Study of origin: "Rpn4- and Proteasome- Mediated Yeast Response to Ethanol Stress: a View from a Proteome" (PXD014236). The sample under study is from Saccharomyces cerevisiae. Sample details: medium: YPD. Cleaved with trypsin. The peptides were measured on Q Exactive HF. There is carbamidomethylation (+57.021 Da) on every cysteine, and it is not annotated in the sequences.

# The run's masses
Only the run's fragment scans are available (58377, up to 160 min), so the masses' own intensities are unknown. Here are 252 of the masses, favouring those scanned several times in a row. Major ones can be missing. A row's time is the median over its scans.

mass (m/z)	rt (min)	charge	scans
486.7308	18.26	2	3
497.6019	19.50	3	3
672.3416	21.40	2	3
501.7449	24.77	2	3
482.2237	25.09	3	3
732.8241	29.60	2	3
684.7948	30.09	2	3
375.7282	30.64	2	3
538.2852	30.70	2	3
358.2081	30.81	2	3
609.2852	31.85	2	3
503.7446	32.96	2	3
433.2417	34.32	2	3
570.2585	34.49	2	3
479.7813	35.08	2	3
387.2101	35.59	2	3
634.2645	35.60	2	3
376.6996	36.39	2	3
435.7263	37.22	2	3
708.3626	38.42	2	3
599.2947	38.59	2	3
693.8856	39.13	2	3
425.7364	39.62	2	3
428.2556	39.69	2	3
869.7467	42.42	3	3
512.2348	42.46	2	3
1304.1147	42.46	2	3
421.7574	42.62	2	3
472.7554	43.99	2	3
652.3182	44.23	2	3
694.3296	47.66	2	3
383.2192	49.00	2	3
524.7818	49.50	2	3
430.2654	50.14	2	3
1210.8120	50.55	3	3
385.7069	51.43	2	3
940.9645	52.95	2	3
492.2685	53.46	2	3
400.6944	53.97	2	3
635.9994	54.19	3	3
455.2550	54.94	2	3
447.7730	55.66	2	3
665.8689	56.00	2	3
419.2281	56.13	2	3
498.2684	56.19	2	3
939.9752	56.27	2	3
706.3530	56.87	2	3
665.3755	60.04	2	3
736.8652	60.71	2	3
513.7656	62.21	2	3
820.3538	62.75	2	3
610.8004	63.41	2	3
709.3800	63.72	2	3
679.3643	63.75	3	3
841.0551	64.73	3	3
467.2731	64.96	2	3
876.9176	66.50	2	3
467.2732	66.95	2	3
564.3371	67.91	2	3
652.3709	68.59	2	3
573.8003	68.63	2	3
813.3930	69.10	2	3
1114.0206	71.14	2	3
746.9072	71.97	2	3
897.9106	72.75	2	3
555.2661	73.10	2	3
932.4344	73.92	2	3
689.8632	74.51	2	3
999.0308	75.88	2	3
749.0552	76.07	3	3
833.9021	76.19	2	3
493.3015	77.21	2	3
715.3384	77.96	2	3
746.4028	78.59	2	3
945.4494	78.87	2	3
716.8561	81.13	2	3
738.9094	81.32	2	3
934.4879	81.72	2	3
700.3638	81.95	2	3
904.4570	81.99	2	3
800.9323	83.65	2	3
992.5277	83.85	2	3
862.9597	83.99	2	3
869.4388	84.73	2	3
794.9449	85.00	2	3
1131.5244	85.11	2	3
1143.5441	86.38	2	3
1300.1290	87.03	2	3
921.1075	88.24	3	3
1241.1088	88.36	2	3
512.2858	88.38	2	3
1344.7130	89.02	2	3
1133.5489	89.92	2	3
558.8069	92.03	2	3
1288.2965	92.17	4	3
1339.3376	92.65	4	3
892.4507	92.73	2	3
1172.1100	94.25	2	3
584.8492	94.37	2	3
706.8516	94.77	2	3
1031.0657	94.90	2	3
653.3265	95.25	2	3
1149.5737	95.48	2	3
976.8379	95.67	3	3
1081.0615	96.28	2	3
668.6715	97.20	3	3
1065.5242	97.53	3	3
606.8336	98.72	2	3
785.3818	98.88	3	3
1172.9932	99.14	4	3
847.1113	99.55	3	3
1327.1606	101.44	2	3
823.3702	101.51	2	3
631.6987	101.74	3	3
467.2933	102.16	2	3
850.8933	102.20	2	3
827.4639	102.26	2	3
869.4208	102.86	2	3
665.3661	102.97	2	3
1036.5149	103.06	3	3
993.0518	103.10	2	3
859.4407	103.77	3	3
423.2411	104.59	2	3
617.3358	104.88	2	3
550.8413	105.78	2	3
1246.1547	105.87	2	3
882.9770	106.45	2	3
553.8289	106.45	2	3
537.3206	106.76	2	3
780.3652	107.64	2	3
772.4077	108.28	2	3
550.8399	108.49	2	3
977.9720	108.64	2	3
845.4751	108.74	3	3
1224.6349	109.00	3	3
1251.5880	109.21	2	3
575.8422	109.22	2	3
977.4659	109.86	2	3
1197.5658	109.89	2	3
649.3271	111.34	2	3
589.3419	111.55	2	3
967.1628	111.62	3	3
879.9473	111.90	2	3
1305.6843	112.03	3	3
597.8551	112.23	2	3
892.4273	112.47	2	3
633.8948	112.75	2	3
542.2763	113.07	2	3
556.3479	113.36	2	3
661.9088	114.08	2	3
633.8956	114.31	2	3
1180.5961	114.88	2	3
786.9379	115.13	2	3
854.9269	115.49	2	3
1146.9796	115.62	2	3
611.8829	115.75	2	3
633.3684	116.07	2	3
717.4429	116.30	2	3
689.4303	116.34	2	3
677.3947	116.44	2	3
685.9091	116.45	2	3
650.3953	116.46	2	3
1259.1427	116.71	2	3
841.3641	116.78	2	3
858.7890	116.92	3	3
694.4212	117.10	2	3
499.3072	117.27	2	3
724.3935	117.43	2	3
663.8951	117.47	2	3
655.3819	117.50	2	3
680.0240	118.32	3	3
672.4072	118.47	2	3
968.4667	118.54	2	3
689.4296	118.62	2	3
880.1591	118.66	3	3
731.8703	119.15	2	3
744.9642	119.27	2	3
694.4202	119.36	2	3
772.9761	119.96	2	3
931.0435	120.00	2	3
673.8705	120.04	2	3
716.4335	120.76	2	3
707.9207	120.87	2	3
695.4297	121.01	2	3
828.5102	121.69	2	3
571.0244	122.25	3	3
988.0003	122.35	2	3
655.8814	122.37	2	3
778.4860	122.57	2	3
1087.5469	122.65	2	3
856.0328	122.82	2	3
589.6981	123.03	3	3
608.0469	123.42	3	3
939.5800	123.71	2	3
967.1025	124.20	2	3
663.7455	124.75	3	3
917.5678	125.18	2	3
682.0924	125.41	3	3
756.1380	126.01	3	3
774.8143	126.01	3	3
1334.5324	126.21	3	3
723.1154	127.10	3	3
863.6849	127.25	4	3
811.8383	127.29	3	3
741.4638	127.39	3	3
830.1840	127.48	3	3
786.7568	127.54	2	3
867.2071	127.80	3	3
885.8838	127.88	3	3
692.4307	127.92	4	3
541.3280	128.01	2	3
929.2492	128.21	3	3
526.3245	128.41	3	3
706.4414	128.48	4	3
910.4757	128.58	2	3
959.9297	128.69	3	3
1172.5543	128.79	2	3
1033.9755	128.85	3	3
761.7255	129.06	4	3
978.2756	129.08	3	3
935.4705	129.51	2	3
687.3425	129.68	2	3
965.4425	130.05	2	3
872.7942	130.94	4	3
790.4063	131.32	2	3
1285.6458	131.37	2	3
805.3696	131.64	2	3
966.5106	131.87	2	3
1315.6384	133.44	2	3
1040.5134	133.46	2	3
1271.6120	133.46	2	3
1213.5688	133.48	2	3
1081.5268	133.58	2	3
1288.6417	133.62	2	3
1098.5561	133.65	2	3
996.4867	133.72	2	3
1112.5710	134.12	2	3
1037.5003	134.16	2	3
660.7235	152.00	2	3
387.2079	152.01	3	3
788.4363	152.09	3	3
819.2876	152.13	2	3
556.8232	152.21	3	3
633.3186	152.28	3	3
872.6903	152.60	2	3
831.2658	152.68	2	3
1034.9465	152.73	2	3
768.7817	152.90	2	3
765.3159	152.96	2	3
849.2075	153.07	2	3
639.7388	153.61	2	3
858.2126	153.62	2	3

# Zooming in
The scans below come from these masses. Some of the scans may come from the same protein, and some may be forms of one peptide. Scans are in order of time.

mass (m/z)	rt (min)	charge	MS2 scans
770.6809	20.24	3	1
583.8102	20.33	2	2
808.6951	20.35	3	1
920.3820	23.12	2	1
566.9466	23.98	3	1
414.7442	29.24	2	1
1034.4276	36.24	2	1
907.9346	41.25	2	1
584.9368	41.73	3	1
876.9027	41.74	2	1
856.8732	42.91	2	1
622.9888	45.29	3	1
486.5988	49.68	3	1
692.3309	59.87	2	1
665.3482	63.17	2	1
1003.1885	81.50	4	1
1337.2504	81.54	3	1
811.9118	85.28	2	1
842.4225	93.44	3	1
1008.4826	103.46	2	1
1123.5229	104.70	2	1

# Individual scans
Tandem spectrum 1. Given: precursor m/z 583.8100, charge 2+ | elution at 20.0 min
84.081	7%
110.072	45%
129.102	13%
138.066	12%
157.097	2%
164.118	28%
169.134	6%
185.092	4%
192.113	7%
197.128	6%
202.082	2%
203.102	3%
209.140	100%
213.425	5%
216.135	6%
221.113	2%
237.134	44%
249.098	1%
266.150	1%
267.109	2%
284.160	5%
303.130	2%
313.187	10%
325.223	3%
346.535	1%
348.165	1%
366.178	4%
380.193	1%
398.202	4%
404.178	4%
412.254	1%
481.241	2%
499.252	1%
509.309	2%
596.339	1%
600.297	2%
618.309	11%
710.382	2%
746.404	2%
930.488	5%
Matches: {"HVPSKPVSNTT": "toss-up, 60%"}
From: RNA polymerase II degradation factor 1 (DEF1, P35732), if the peptide is right
Ions assigned:
imm K-NH3	84.08
imm H	110.07
internal-PS-CO	157.10
internal-VP-CO	169.13
internal-PS	185.09
internal-VP	197.13
internal-SN	202.08
y2-H2O	203.10
a2	209.14
internal-SK	216.14
y2	221.11
b2	237.13
internal-VPS-H2O	266.15
internal-VPS	284.16
internal-SNT	303.13
internal-PSK	313.19
internal-KPV	325.22
internal-PVSN	398.20
y4-H2O	404.18
internal-VPSK	412.25
internal-PVSNT	499.25
internal-PSKPV	509.31
internal-PSKPVS	596.34
y6-H2O	600.30
y6	618.31
y7	746.40
y9	930.49

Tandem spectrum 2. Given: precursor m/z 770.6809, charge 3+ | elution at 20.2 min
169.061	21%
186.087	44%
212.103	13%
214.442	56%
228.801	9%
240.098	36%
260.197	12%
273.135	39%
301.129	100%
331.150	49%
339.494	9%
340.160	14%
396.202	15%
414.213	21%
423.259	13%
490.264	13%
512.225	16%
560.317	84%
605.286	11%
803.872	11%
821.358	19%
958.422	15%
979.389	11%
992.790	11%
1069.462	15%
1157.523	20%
Matches: {"GQEQQSPNQGVAQHSEDSQQK": "very likely, 90%"}
From: RNA polymerase II degradation factor 1 (DEF1, P35732)
Ions assigned:
b2-NH3	169.06
b2	186.09
internal-PNQ	340.16
y4	490.26
y5	605.29
y7	821.36
y8	958.42
y9-NH3	1069.46
y10	1157.52

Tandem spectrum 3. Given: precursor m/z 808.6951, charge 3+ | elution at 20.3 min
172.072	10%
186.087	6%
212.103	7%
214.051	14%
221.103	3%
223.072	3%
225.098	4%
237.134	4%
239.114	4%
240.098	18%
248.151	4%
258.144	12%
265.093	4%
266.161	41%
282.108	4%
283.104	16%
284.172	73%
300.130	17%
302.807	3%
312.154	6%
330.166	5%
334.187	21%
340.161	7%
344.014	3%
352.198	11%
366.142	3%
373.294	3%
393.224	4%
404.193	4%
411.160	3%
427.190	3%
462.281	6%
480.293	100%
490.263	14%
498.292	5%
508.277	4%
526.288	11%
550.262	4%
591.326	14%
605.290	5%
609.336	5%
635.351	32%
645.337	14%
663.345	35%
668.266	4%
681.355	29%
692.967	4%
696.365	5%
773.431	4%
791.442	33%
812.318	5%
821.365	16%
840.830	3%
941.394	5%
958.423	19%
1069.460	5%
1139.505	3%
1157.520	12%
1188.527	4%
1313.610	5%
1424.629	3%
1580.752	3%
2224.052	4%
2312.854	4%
Compared with scan 2, the neutral mass is about 114.04 Da heavier. Shared peaks include scan 2's y4, y5, y7, y8 and y10. Moved by the same mass: scan 2's b2 to 300.13 (b3 here).
Matches: {"NGQEQQSPNQGVAQHSEDSQQK": "very likely, 90%"}
From: RNA polymerase II degradation factor 1 (DEF1, P35732)
Ions assigned:
b2	172.07
y2-NH3	258.14
b3-NH3	283.10
b3	300.13
internal-PNQ	340.16
b4-H2O	411.16
y4	490.26
y5	605.29
b6-NH3	668.27
y7	821.37
y8-NH3	941.39
y8	958.42
y9-NH3	1069.46
y10	1157.52
y12	1313.61

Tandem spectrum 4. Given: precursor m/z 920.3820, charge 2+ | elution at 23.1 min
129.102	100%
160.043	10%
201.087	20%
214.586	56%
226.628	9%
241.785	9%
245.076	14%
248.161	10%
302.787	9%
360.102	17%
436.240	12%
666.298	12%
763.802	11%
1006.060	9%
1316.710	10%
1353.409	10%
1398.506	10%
Matches: {"EALKDEDEDEDDSTTK": "very likely, 90%"}
From: Protein GLC8 (GLC8, P41818)
Ions assigned:
y1-H2O	129.10
b2	201.09
y2	248.16
internal-DED	360.10
y4	436.24
y6	666.30
y13(2+)	763.80
y12	1398.51

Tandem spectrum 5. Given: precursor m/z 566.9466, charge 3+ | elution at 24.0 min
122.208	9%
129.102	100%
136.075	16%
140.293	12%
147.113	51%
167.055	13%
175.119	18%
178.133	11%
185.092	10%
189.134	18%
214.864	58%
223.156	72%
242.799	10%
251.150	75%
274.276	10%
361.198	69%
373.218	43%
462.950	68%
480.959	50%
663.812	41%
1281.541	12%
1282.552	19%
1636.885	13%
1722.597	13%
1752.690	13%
Matches: no reliable match

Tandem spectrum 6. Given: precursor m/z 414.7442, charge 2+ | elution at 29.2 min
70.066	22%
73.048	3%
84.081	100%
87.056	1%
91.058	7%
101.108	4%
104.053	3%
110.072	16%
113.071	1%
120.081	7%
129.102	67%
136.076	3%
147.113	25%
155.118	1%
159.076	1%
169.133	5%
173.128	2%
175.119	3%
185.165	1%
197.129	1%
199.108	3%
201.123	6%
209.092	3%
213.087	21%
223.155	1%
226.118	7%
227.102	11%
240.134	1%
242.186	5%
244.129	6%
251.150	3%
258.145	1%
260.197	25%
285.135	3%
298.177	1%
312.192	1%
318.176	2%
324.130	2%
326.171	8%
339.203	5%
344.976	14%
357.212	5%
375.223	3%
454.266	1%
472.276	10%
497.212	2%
Matches: {"DKLPDIK": "near certain, 99%"}
From: Dynamin-related protein DNM1 (DNM1, P54861) (or a close relative)
Ions assigned:
imm P	70.07
imm K-NH3	84.08
imm K	101.11
y1-H2O	129.10
y1	147.11
b2-H2O	226.12
b2-NH3	227.10
y2-H2O	242.19
b2	244.13
y2	260.20
internal-LPD	326.17
b3-H2O	339.20
b3	357.21
y3	375.22
b4	454.27
y4	472.28

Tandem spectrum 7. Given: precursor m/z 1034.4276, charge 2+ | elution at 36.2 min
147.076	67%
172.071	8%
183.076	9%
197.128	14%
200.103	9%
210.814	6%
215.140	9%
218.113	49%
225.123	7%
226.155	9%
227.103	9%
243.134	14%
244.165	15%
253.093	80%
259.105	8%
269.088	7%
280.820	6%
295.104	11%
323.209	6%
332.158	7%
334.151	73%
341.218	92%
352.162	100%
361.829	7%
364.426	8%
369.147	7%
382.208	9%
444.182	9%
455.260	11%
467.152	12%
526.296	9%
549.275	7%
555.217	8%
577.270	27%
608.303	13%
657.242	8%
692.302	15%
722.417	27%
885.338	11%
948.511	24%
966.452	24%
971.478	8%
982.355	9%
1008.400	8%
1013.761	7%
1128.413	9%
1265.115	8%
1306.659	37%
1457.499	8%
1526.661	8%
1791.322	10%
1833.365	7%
Matches: {"HDVPQDSNDNNNEELEAQ": "very likely, 90%"}
From: RNA polymerase II degradation factor 1 (DEF1, P35732)
Ions assigned:
y1	147.08
internal-VP	197.13
y2-H2O	200.10
internal-EL-CO	215.14
y2	218.11
internal-EL-H2O	225.12
internal-EL	243.13
b2	253.09
b3-H2O	334.15
b3	352.16
a5	549.28
b5	577.27
internal-PQDSND	657.24
b6	692.30
b9	1008.40

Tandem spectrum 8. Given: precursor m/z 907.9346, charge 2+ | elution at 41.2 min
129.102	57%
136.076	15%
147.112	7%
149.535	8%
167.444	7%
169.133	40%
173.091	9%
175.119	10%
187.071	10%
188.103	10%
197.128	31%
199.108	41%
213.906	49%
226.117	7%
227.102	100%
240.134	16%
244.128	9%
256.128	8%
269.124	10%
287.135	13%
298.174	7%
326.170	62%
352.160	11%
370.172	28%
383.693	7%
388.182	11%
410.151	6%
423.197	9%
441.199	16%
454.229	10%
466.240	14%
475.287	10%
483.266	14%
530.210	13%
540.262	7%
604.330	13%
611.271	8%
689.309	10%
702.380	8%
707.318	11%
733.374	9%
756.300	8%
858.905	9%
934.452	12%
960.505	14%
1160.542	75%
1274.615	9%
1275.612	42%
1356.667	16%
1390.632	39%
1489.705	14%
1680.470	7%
Matches: {"VPEVDGEEVQEEAEKK": "near certain, 99%"}
From: RNA polymerase II degradation factor 1 (DEF1, P35732)
Ions assigned:
y1-H2O	129.10
y1	147.11
a2	169.13
b2	197.13
a3	298.17
b3	326.17
internal-PEVD	441.20
y4	475.29
b5	540.26
y5	604.33
y6	733.37
y8	960.51
y11	1275.61
y12	1390.63
y13	1489.71

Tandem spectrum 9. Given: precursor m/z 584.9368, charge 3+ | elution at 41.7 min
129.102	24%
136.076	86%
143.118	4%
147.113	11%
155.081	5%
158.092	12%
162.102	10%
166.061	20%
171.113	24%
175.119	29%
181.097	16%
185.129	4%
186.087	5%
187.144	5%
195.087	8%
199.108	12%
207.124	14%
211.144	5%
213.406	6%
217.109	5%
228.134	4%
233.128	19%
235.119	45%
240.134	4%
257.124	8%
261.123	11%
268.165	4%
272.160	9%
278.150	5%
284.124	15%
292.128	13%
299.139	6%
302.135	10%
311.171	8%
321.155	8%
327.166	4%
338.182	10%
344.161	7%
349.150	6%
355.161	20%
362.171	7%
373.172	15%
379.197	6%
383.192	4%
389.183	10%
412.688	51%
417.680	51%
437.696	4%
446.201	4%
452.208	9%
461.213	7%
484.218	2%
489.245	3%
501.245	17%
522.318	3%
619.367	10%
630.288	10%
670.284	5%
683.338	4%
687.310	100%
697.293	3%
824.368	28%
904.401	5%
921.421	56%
Matches: {"TPYQGAVDPHGEYYR": "near certain, 99%"}
From: Protein GLC8 (GLC8, P41818)
Ions assigned:
imm Y	136.08
y1-NH3	158.09
a2	171.11
y1	175.12
b2-H2O	181.10
internal-QG	186.09
internal-HG	195.09
b2	199.11
internal-PH-CO	207.12
internal-GAV	228.13
internal-PY-CO	233.13
internal-PH	235.12
internal-QGA	257.12
internal-PY	261.12
internal-YQ	292.13
y2-NH3	321.16
y2	338.18
y5(2+)	344.16
internal-YQG	349.15
b3	362.17
internal-AVDP	383.19
internal-PYQ	389.18
y6(2+)	412.69
internal-PYQG	446.20
y7-H2O(2+)	452.21
y7(2+)	461.21
y3-NH3	484.22
y3	501.25
y4	630.29
y5-NH3	670.28
y5	687.31
y6	824.37
y7-NH3	904.40
y7	921.42

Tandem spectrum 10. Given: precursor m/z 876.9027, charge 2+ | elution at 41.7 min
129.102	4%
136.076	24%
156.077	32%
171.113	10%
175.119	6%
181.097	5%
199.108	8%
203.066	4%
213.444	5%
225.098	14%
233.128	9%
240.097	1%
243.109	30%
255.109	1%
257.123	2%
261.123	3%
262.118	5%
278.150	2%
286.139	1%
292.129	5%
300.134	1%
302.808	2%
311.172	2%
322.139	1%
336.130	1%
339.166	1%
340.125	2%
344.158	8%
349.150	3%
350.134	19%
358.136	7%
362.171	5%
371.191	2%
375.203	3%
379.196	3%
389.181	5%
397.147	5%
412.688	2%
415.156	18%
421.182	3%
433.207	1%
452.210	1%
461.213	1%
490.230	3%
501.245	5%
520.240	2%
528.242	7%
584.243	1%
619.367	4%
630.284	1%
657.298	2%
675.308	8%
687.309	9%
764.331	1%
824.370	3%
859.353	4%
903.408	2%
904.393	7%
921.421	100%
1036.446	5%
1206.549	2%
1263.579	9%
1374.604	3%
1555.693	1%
Same neutral mass as scan 9, in a different charge state and at about the same time. The peaks in common include that scan's b3, y1, y3, y4, y5, y6, y7 and y7(2+).
Matches: {"TPYQGAVDPHGEYYR": "near certain, 99%"}
From: Protein GLC8 (GLC8, P41818)
Ions assigned:
imm Y	136.08
a2	171.11
y1	175.12
b2-H2O	181.10
b2	199.11
internal-PY-CO	233.13
internal-QGA	257.12
internal-PY	261.12
internal-AVD	286.14
internal-YQ	292.13
b3-H2O	344.16
internal-YQG	349.15
internal-GEY	350.13
b3	362.17
internal-PYQ	389.18
internal-PHGE	421.18
y7-H2O(2+)	452.21
y7(2+)	461.21
b4	490.23
y3	501.25
internal-PHGEY	584.24
y4	630.28
y5	687.31
y6	824.37
y7-H2O	903.41
y7-NH3	904.39
y7	921.42
y8	1036.45
y10	1206.55
y11	1263.58
y12-NH3	1374.60

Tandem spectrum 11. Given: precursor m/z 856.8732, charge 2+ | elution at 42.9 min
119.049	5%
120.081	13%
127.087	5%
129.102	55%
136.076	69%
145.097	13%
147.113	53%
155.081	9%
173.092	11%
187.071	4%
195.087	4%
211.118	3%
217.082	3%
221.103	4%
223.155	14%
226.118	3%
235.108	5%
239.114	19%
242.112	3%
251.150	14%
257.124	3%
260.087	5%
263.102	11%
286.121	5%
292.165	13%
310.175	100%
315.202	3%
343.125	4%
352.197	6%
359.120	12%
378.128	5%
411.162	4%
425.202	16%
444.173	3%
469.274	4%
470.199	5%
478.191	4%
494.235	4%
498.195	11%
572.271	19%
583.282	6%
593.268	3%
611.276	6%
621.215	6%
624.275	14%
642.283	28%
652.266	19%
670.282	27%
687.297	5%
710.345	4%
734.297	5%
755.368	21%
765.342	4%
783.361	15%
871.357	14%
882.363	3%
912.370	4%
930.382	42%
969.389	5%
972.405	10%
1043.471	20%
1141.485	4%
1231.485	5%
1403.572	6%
Matches: unassigned

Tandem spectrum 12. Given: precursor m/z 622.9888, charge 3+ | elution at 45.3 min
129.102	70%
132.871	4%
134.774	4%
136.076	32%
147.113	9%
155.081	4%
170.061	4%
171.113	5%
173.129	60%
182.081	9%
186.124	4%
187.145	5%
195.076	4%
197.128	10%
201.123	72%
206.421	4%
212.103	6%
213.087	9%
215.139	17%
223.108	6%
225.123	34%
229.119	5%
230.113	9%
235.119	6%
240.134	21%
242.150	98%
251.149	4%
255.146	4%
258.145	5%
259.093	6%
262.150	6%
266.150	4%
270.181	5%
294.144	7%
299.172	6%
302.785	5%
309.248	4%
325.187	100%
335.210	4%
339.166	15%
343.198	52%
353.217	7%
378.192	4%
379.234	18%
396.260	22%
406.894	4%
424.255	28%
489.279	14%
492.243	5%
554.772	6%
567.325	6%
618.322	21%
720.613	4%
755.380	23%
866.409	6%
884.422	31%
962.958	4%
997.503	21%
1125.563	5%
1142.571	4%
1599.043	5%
Matches: {"EKLEELQIEHENLSR": "near certain, 99%"}
From: Kelch repeat-containing protein 1 (KEL1, P38853)
Ions assigned:
b2-H2O	240.13
b2	258.15
y2	262.15
b3-H2O	353.22
y6(2+)	378.19
y4	489.28
y9-NH3(2+)	554.77
y5	618.32
y6	755.38
y7-H2O	866.41
y7	884.42
y8	997.50
y9	1125.56

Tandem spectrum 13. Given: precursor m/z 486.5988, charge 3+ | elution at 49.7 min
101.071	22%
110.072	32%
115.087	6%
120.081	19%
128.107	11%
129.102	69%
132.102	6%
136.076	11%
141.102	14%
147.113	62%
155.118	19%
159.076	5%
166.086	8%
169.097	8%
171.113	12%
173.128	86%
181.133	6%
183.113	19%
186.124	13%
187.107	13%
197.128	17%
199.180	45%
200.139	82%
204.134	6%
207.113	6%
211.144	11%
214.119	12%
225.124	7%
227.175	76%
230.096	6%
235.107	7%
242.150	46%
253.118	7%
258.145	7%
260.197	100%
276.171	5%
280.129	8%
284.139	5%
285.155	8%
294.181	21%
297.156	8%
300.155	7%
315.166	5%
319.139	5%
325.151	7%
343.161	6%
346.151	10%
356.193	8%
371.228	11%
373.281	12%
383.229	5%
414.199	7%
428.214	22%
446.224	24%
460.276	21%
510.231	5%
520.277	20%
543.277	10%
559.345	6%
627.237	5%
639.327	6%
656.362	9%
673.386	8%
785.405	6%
Matches: {"KTESPLENVAELK": "near certain, 99%"}
From: RNA polymerase II degradation factor 1 (DEF1, P35732)
Ions assigned:
y1-H2O	129.10
y1	147.11
y2	260.20
internal-NVA	285.16
internal-VAE	300.16
internal-ENV-H2O	325.15
internal-ENV	343.16
y3-H2O	371.23
internal-ENVA	414.20
b4-H2O	428.21
b4	446.22
y4	460.28
b5	543.28
y5	559.35
b6	656.36
y6	673.39
b7	785.41

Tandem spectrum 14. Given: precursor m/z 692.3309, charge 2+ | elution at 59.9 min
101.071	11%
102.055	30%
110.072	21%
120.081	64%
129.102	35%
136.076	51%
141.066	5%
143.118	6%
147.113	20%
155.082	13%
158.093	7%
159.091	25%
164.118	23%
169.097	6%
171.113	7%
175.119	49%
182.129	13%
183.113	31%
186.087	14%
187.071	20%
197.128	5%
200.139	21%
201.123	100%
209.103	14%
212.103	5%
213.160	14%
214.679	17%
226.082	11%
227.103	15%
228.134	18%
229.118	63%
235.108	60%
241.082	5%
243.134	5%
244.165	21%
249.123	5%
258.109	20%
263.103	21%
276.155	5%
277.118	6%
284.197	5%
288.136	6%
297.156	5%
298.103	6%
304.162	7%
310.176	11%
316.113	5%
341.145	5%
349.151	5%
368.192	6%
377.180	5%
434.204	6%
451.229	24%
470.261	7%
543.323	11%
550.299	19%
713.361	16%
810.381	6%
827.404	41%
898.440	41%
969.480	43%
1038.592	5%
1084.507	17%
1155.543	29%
Matches: {"VEADAANYVFER": "near certain, 99%"}
From: Single-stranded DNA-binding protein RIM1, mitochondrial (RIM1, P32445)
Ions assigned:
imm E	102.06
imm F	120.08
imm Y	136.08
y1-NH3	158.09
y1	175.12
internal-AN	186.09
internal-AD	187.07
a2	201.12
b2	229.12
internal-FE-CO	249.12
internal-ADA	258.11
internal-FE	277.12
internal-EAD-H2O	298.10
y2	304.16
internal-EAD	316.11
internal-ANY	349.15
internal-NYV	377.18
y3-NH3	434.20
y3	451.23
y4	550.30
y5	713.36
y6-NH3	810.38
y6	827.40
y7	898.44
y8	969.48
y9	1084.51
y10	1155.54

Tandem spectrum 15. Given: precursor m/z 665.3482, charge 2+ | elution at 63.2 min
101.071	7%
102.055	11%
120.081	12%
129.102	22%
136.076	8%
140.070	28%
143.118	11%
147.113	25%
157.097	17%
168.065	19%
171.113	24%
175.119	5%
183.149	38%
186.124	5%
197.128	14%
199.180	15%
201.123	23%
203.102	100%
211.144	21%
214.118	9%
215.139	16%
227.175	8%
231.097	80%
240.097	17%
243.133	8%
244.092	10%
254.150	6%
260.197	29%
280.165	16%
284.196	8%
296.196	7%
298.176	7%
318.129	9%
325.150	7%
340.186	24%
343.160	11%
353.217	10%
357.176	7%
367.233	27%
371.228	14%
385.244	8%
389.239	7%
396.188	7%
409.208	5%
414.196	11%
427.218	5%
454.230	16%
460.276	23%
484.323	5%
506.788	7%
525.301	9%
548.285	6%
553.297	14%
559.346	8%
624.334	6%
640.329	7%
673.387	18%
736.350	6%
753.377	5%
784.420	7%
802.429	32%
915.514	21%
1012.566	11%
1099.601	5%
Against scan 13, this peptide measures about 128.09 Da lighter. Recurring here: scan 13's y1, y2, y4, y5 and y6. Shifted by that mass: that scan's b4 to 318.13 (b3 here).
Matches: {"TESPLENVAELK": "near certain, 99%"}
From: RNA polymerase II degradation factor 1 (DEF1, P35732)
Ions assigned:
imm E	102.06
y1-H2O	129.10
internal-VA-CO	143.12
y1	147.11
internal-VA	171.11
internal-PL-CO	183.15
internal-NV-CO	186.12
a2	203.10
internal-PL	211.14
internal-NV	214.12
internal-LE-CO	215.14
b2	231.10
internal-LE	243.13
internal-EN	244.09
y2	260.20
internal-SPL-H2O	280.17
internal-SPL	298.18
b3	318.13
internal-ENV-H2O	325.15
internal-PLE	340.19
internal-ENV	343.16
internal-LEN	357.18
y3-H2O	371.23
y3	389.24
internal-ENVA	414.20
internal-ESPL	427.22
internal-PLEN	454.23
y4	460.28
y9(2+)	506.79
internal-PLENV	553.30
y5	559.35
internal-PLENVA	624.33
y6	673.39
y7-H2O	784.42
y7	802.43
y8	915.51
y9	1012.57
y10	1099.60

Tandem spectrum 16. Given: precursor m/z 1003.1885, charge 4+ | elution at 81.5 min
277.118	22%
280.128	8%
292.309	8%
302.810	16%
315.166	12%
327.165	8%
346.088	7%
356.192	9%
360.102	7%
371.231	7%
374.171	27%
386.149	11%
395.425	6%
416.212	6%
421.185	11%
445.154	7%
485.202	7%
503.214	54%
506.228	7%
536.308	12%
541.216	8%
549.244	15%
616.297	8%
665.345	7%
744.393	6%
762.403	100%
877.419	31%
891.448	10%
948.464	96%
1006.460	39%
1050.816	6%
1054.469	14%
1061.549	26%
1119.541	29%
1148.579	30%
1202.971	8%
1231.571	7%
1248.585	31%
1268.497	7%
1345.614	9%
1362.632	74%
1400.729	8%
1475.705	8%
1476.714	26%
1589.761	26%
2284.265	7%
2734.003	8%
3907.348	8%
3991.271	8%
Matches: {"VDDDEDEDNSDKKPCQVANDDIDDLSLGEPEFEIK via the M+1 peak": "very likely, 90%"}
From: Protein GLC8 (GLC8, P41818)
Ions assigned:
internal-DDD	346.09
internal-DDE	360.10
y3-H2O	371.23
internal-PEF	374.17
internal-PCQ	386.15
b4	445.15
internal-EPEF	503.21
y4	536.31
internal-PEFEI	616.30
y5	665.35
y6-H2O	744.39
y6	762.40
y7	891.45
y8	948.46
y9	1061.55
y10	1148.58
b21(2+)	1202.97

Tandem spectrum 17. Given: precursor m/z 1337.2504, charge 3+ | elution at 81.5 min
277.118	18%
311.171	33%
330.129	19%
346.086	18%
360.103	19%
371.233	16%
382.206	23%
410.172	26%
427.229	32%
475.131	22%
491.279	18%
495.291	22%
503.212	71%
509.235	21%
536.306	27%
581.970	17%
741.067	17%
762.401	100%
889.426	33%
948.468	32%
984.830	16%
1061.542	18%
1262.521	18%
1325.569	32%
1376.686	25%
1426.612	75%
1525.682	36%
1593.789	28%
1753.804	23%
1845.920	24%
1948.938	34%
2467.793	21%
Matches: {"VDDDEDEDNSDKKPCQVANDDIDDLSLGEPEFEIK via the M+1 peak": "toss-up, 60%"}
From: Protein GLC8 (GLC8, P41818), if the peptide is right
Ions assigned:
b3	330.13
internal-DDD	346.09
internal-DDE	360.10
y3-H2O	371.23
internal-DDDE	475.13
internal-EPEF	503.21
y4	536.31
y6	762.40
y8	948.47
y9	1061.54
y12	1376.69

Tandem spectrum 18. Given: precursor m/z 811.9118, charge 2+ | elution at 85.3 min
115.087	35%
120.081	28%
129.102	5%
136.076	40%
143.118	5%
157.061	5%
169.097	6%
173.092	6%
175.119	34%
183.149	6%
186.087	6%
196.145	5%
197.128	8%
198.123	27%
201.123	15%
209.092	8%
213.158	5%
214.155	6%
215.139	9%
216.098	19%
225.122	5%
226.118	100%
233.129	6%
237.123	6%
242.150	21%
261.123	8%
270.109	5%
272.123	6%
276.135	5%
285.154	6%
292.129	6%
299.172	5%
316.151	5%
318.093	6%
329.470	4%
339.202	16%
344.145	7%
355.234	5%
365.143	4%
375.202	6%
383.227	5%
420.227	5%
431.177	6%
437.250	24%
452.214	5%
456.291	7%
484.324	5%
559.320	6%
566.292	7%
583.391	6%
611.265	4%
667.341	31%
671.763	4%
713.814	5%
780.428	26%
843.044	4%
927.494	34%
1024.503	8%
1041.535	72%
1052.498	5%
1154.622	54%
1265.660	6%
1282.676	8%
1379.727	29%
Matches: {"NEPQINFLTEYVR": "near certain, 99%"}
From: Single-stranded DNA-binding protein RIM1, mitochondrial (RIM1, P32445)
Ions assigned:
imm F	120.08
imm Y	136.08
y1	175.12
internal-LT-H2O	197.13
internal-PQ-CO	198.12
internal-QI-CO	214.16
internal-LT	215.14
a2	216.10
internal-PQ	226.12
internal-QI	242.15
internal-PQI	339.20
internal-INF	375.20
y3-NH3	420.23
y3	437.25
y4	566.29
y5	667.34
y6	780.43
y7	927.49
y8-NH3	1024.50
y8	1041.54
y9	1154.62
y10-NH3	1265.66
y10	1282.68
y11	1379.73

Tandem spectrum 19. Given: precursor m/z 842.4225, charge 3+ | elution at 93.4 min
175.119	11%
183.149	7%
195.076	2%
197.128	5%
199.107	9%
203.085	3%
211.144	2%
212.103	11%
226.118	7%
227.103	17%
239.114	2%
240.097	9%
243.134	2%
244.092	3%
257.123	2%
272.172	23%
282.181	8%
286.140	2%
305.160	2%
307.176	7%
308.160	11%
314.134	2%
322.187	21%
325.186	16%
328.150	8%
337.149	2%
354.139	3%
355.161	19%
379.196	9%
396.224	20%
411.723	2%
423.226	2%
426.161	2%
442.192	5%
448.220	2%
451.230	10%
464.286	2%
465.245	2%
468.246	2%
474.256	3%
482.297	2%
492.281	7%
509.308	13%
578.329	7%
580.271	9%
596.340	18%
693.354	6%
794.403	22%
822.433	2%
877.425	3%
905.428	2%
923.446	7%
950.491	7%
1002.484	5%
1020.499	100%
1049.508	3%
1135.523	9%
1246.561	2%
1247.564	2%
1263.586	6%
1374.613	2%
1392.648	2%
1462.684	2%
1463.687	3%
Matches: {"NPLALSPEQLAQQDPETLEEFR": "near certain, 99%"}
From: Protein GLC8 (GLC8, P41818)
Ions assigned:
y1	175.12
internal-PL-CO	183.15
b2-NH3	195.08
internal-PE-CO	199.11
internal-PL	211.14
b2	212.10
y3(2+)	226.12
internal-PE	227.10
internal-LE	243.13
internal-QD	244.09
internal-QQ	257.12
internal-PLA	282.18
y2-NH3	305.16
b3-H2O	307.18
b3-NH3	308.16
internal-SPE	314.13
y2	322.19
b3	325.19
internal-PET	328.15
internal-PEQ-H2O	337.15
internal-PEQ	355.16
b4-NH3	379.20
b4	396.22
internal-SPEQ	442.19
y3	451.23
internal-PEQL	468.25
internal-PLALS	482.30
b5-NH3	492.28
b5	509.31
b6-H2O	578.33
y4	580.27
b6	596.34
y5	693.35
y6	794.40
b8	822.43
y7-H2O	905.43
y7	923.45
b9	950.49
y8-H2O	1002.48
y8	1020.50
y9	1135.52
y10-NH3	1246.56
y10-NH3 13C	1247.56
y10	1263.59
y11-NH3	1374.61
y12	1462.68
y12 13C	1463.69

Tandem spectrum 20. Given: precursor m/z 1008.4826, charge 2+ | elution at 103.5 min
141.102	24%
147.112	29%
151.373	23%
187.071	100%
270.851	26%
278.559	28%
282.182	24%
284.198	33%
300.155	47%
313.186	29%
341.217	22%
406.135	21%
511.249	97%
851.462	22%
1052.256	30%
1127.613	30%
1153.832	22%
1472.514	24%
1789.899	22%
Matches: {"EGLMDDDIYLLNINSYK": "very likely, 90%"}
From: Kelch repeat-containing protein 1 (KEL1, P38853)
Ions assigned:
y1	147.11
b2	187.07
b3	300.16
internal-LLN	341.22
y4	511.25
y7	851.46
y9	1127.61

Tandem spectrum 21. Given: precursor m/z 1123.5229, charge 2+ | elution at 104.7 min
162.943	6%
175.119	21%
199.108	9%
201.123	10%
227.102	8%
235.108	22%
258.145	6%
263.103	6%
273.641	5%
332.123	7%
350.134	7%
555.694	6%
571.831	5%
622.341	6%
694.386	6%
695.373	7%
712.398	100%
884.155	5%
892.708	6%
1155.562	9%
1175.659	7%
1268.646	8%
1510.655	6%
Matches: {"DFSLGDIDDLENAEPPLTER": "very likely, 90%"}
From: Dynamin-related protein DNM1 (DNM1, P54861)
Ions assigned:
y1	175.12
internal-EP-CO	199.11
internal-SL	201.12
internal-EP	227.10
a2	235.11
internal-SLG	258.15
b2	263.10
b3-H2O	332.12
b3	350.13
y6-H2O	694.39
y6-NH3	695.37
y6	712.40
y10	1155.56
y11	1268.65

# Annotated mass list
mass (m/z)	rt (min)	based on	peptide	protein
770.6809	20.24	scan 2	GQEQQSPNQGVAQHSEDSQQK	DEF1
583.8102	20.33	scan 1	HVPSKPVSNTT (uncertain)	DEF1, if the peptide is right
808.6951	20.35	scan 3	NGQEQQSPNQGVAQHSEDSQQK	DEF1
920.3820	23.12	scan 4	EALKDEDEDEDDSTTK	GLC8
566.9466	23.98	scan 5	unassigned	-
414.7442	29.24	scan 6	DKLPDIK	DNM1 (or a close relative)
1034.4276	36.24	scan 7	HDVPQDSNDNNNEELEAQ	DEF1
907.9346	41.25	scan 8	VPEVDGEEVQEEAEKK	DEF1
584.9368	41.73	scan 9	TPYQGAVDPHGEYYR	GLC8
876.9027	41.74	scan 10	TPYQGAVDPHGEYYR	GLC8
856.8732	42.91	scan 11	unassigned	-
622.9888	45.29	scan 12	EKLEELQIEHENLSR	KEL1
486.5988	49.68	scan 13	KTESPLENVAELK	DEF1
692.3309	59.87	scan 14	VEADAANYVFER	RIM1
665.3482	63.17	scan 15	TESPLENVAELK	DEF1
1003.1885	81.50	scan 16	VDDDEDEDNSDKKPCQVANDDIDDLSLGEPEFEIK via the M+1 peak	GLC8
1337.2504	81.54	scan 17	VDDDEDEDNSDKKPCQVANDDIDDLSLGEPEFEIK via the M+1 peak (uncertain)	GLC8, if the peptide is right
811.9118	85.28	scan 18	NEPQINFLTEYVR	RIM1
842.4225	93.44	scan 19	NPLALSPEQLAQQDPETLEEFR	GLC8
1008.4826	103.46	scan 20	EGLMDDDIYLLNINSYK	KEL1
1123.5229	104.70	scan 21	DFSLGDIDDLENAEPPLTER	DNM1

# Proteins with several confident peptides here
- Scans 2, 3, 7, 8, 13 and 15: 6 peptides of RNA polymerase II degradation factor 1 (DEF1, P35732). These scans cover residues 172-189, 257-269, 314-329 and 640-661 of its 738 residues. Scan 1 may belong here too.
- Scans 4, 9, 10, 16 and 19: 4 peptides of Protein GLC8 (GLC8, P41818). These scans cover residues 7-28, 118-167 and 212-227 of its 229 residues. Scan 17 may belong here too.
- Scans 6 and 21: 2 peptides of Dynamin-related protein DNM1 (DNM1, P54861). These scans cover residues 330-336 and 646-665 of its 757 residues. 1 of the peptides could also come from a close relative.
- Scans 12 and 20: 2 peptides of Kelch repeat-containing protein 1 (KEL1, P38853). These scans cover residues 207-223 and 892-906 of its 1164 residues.
- Scans 14 and 18: 2 peptides of Single-stranded DNA-binding protein RIM1, mitochondrial (RIM1, P32445). These scans cover residues 67-79 and 86-97 of its 135 residues.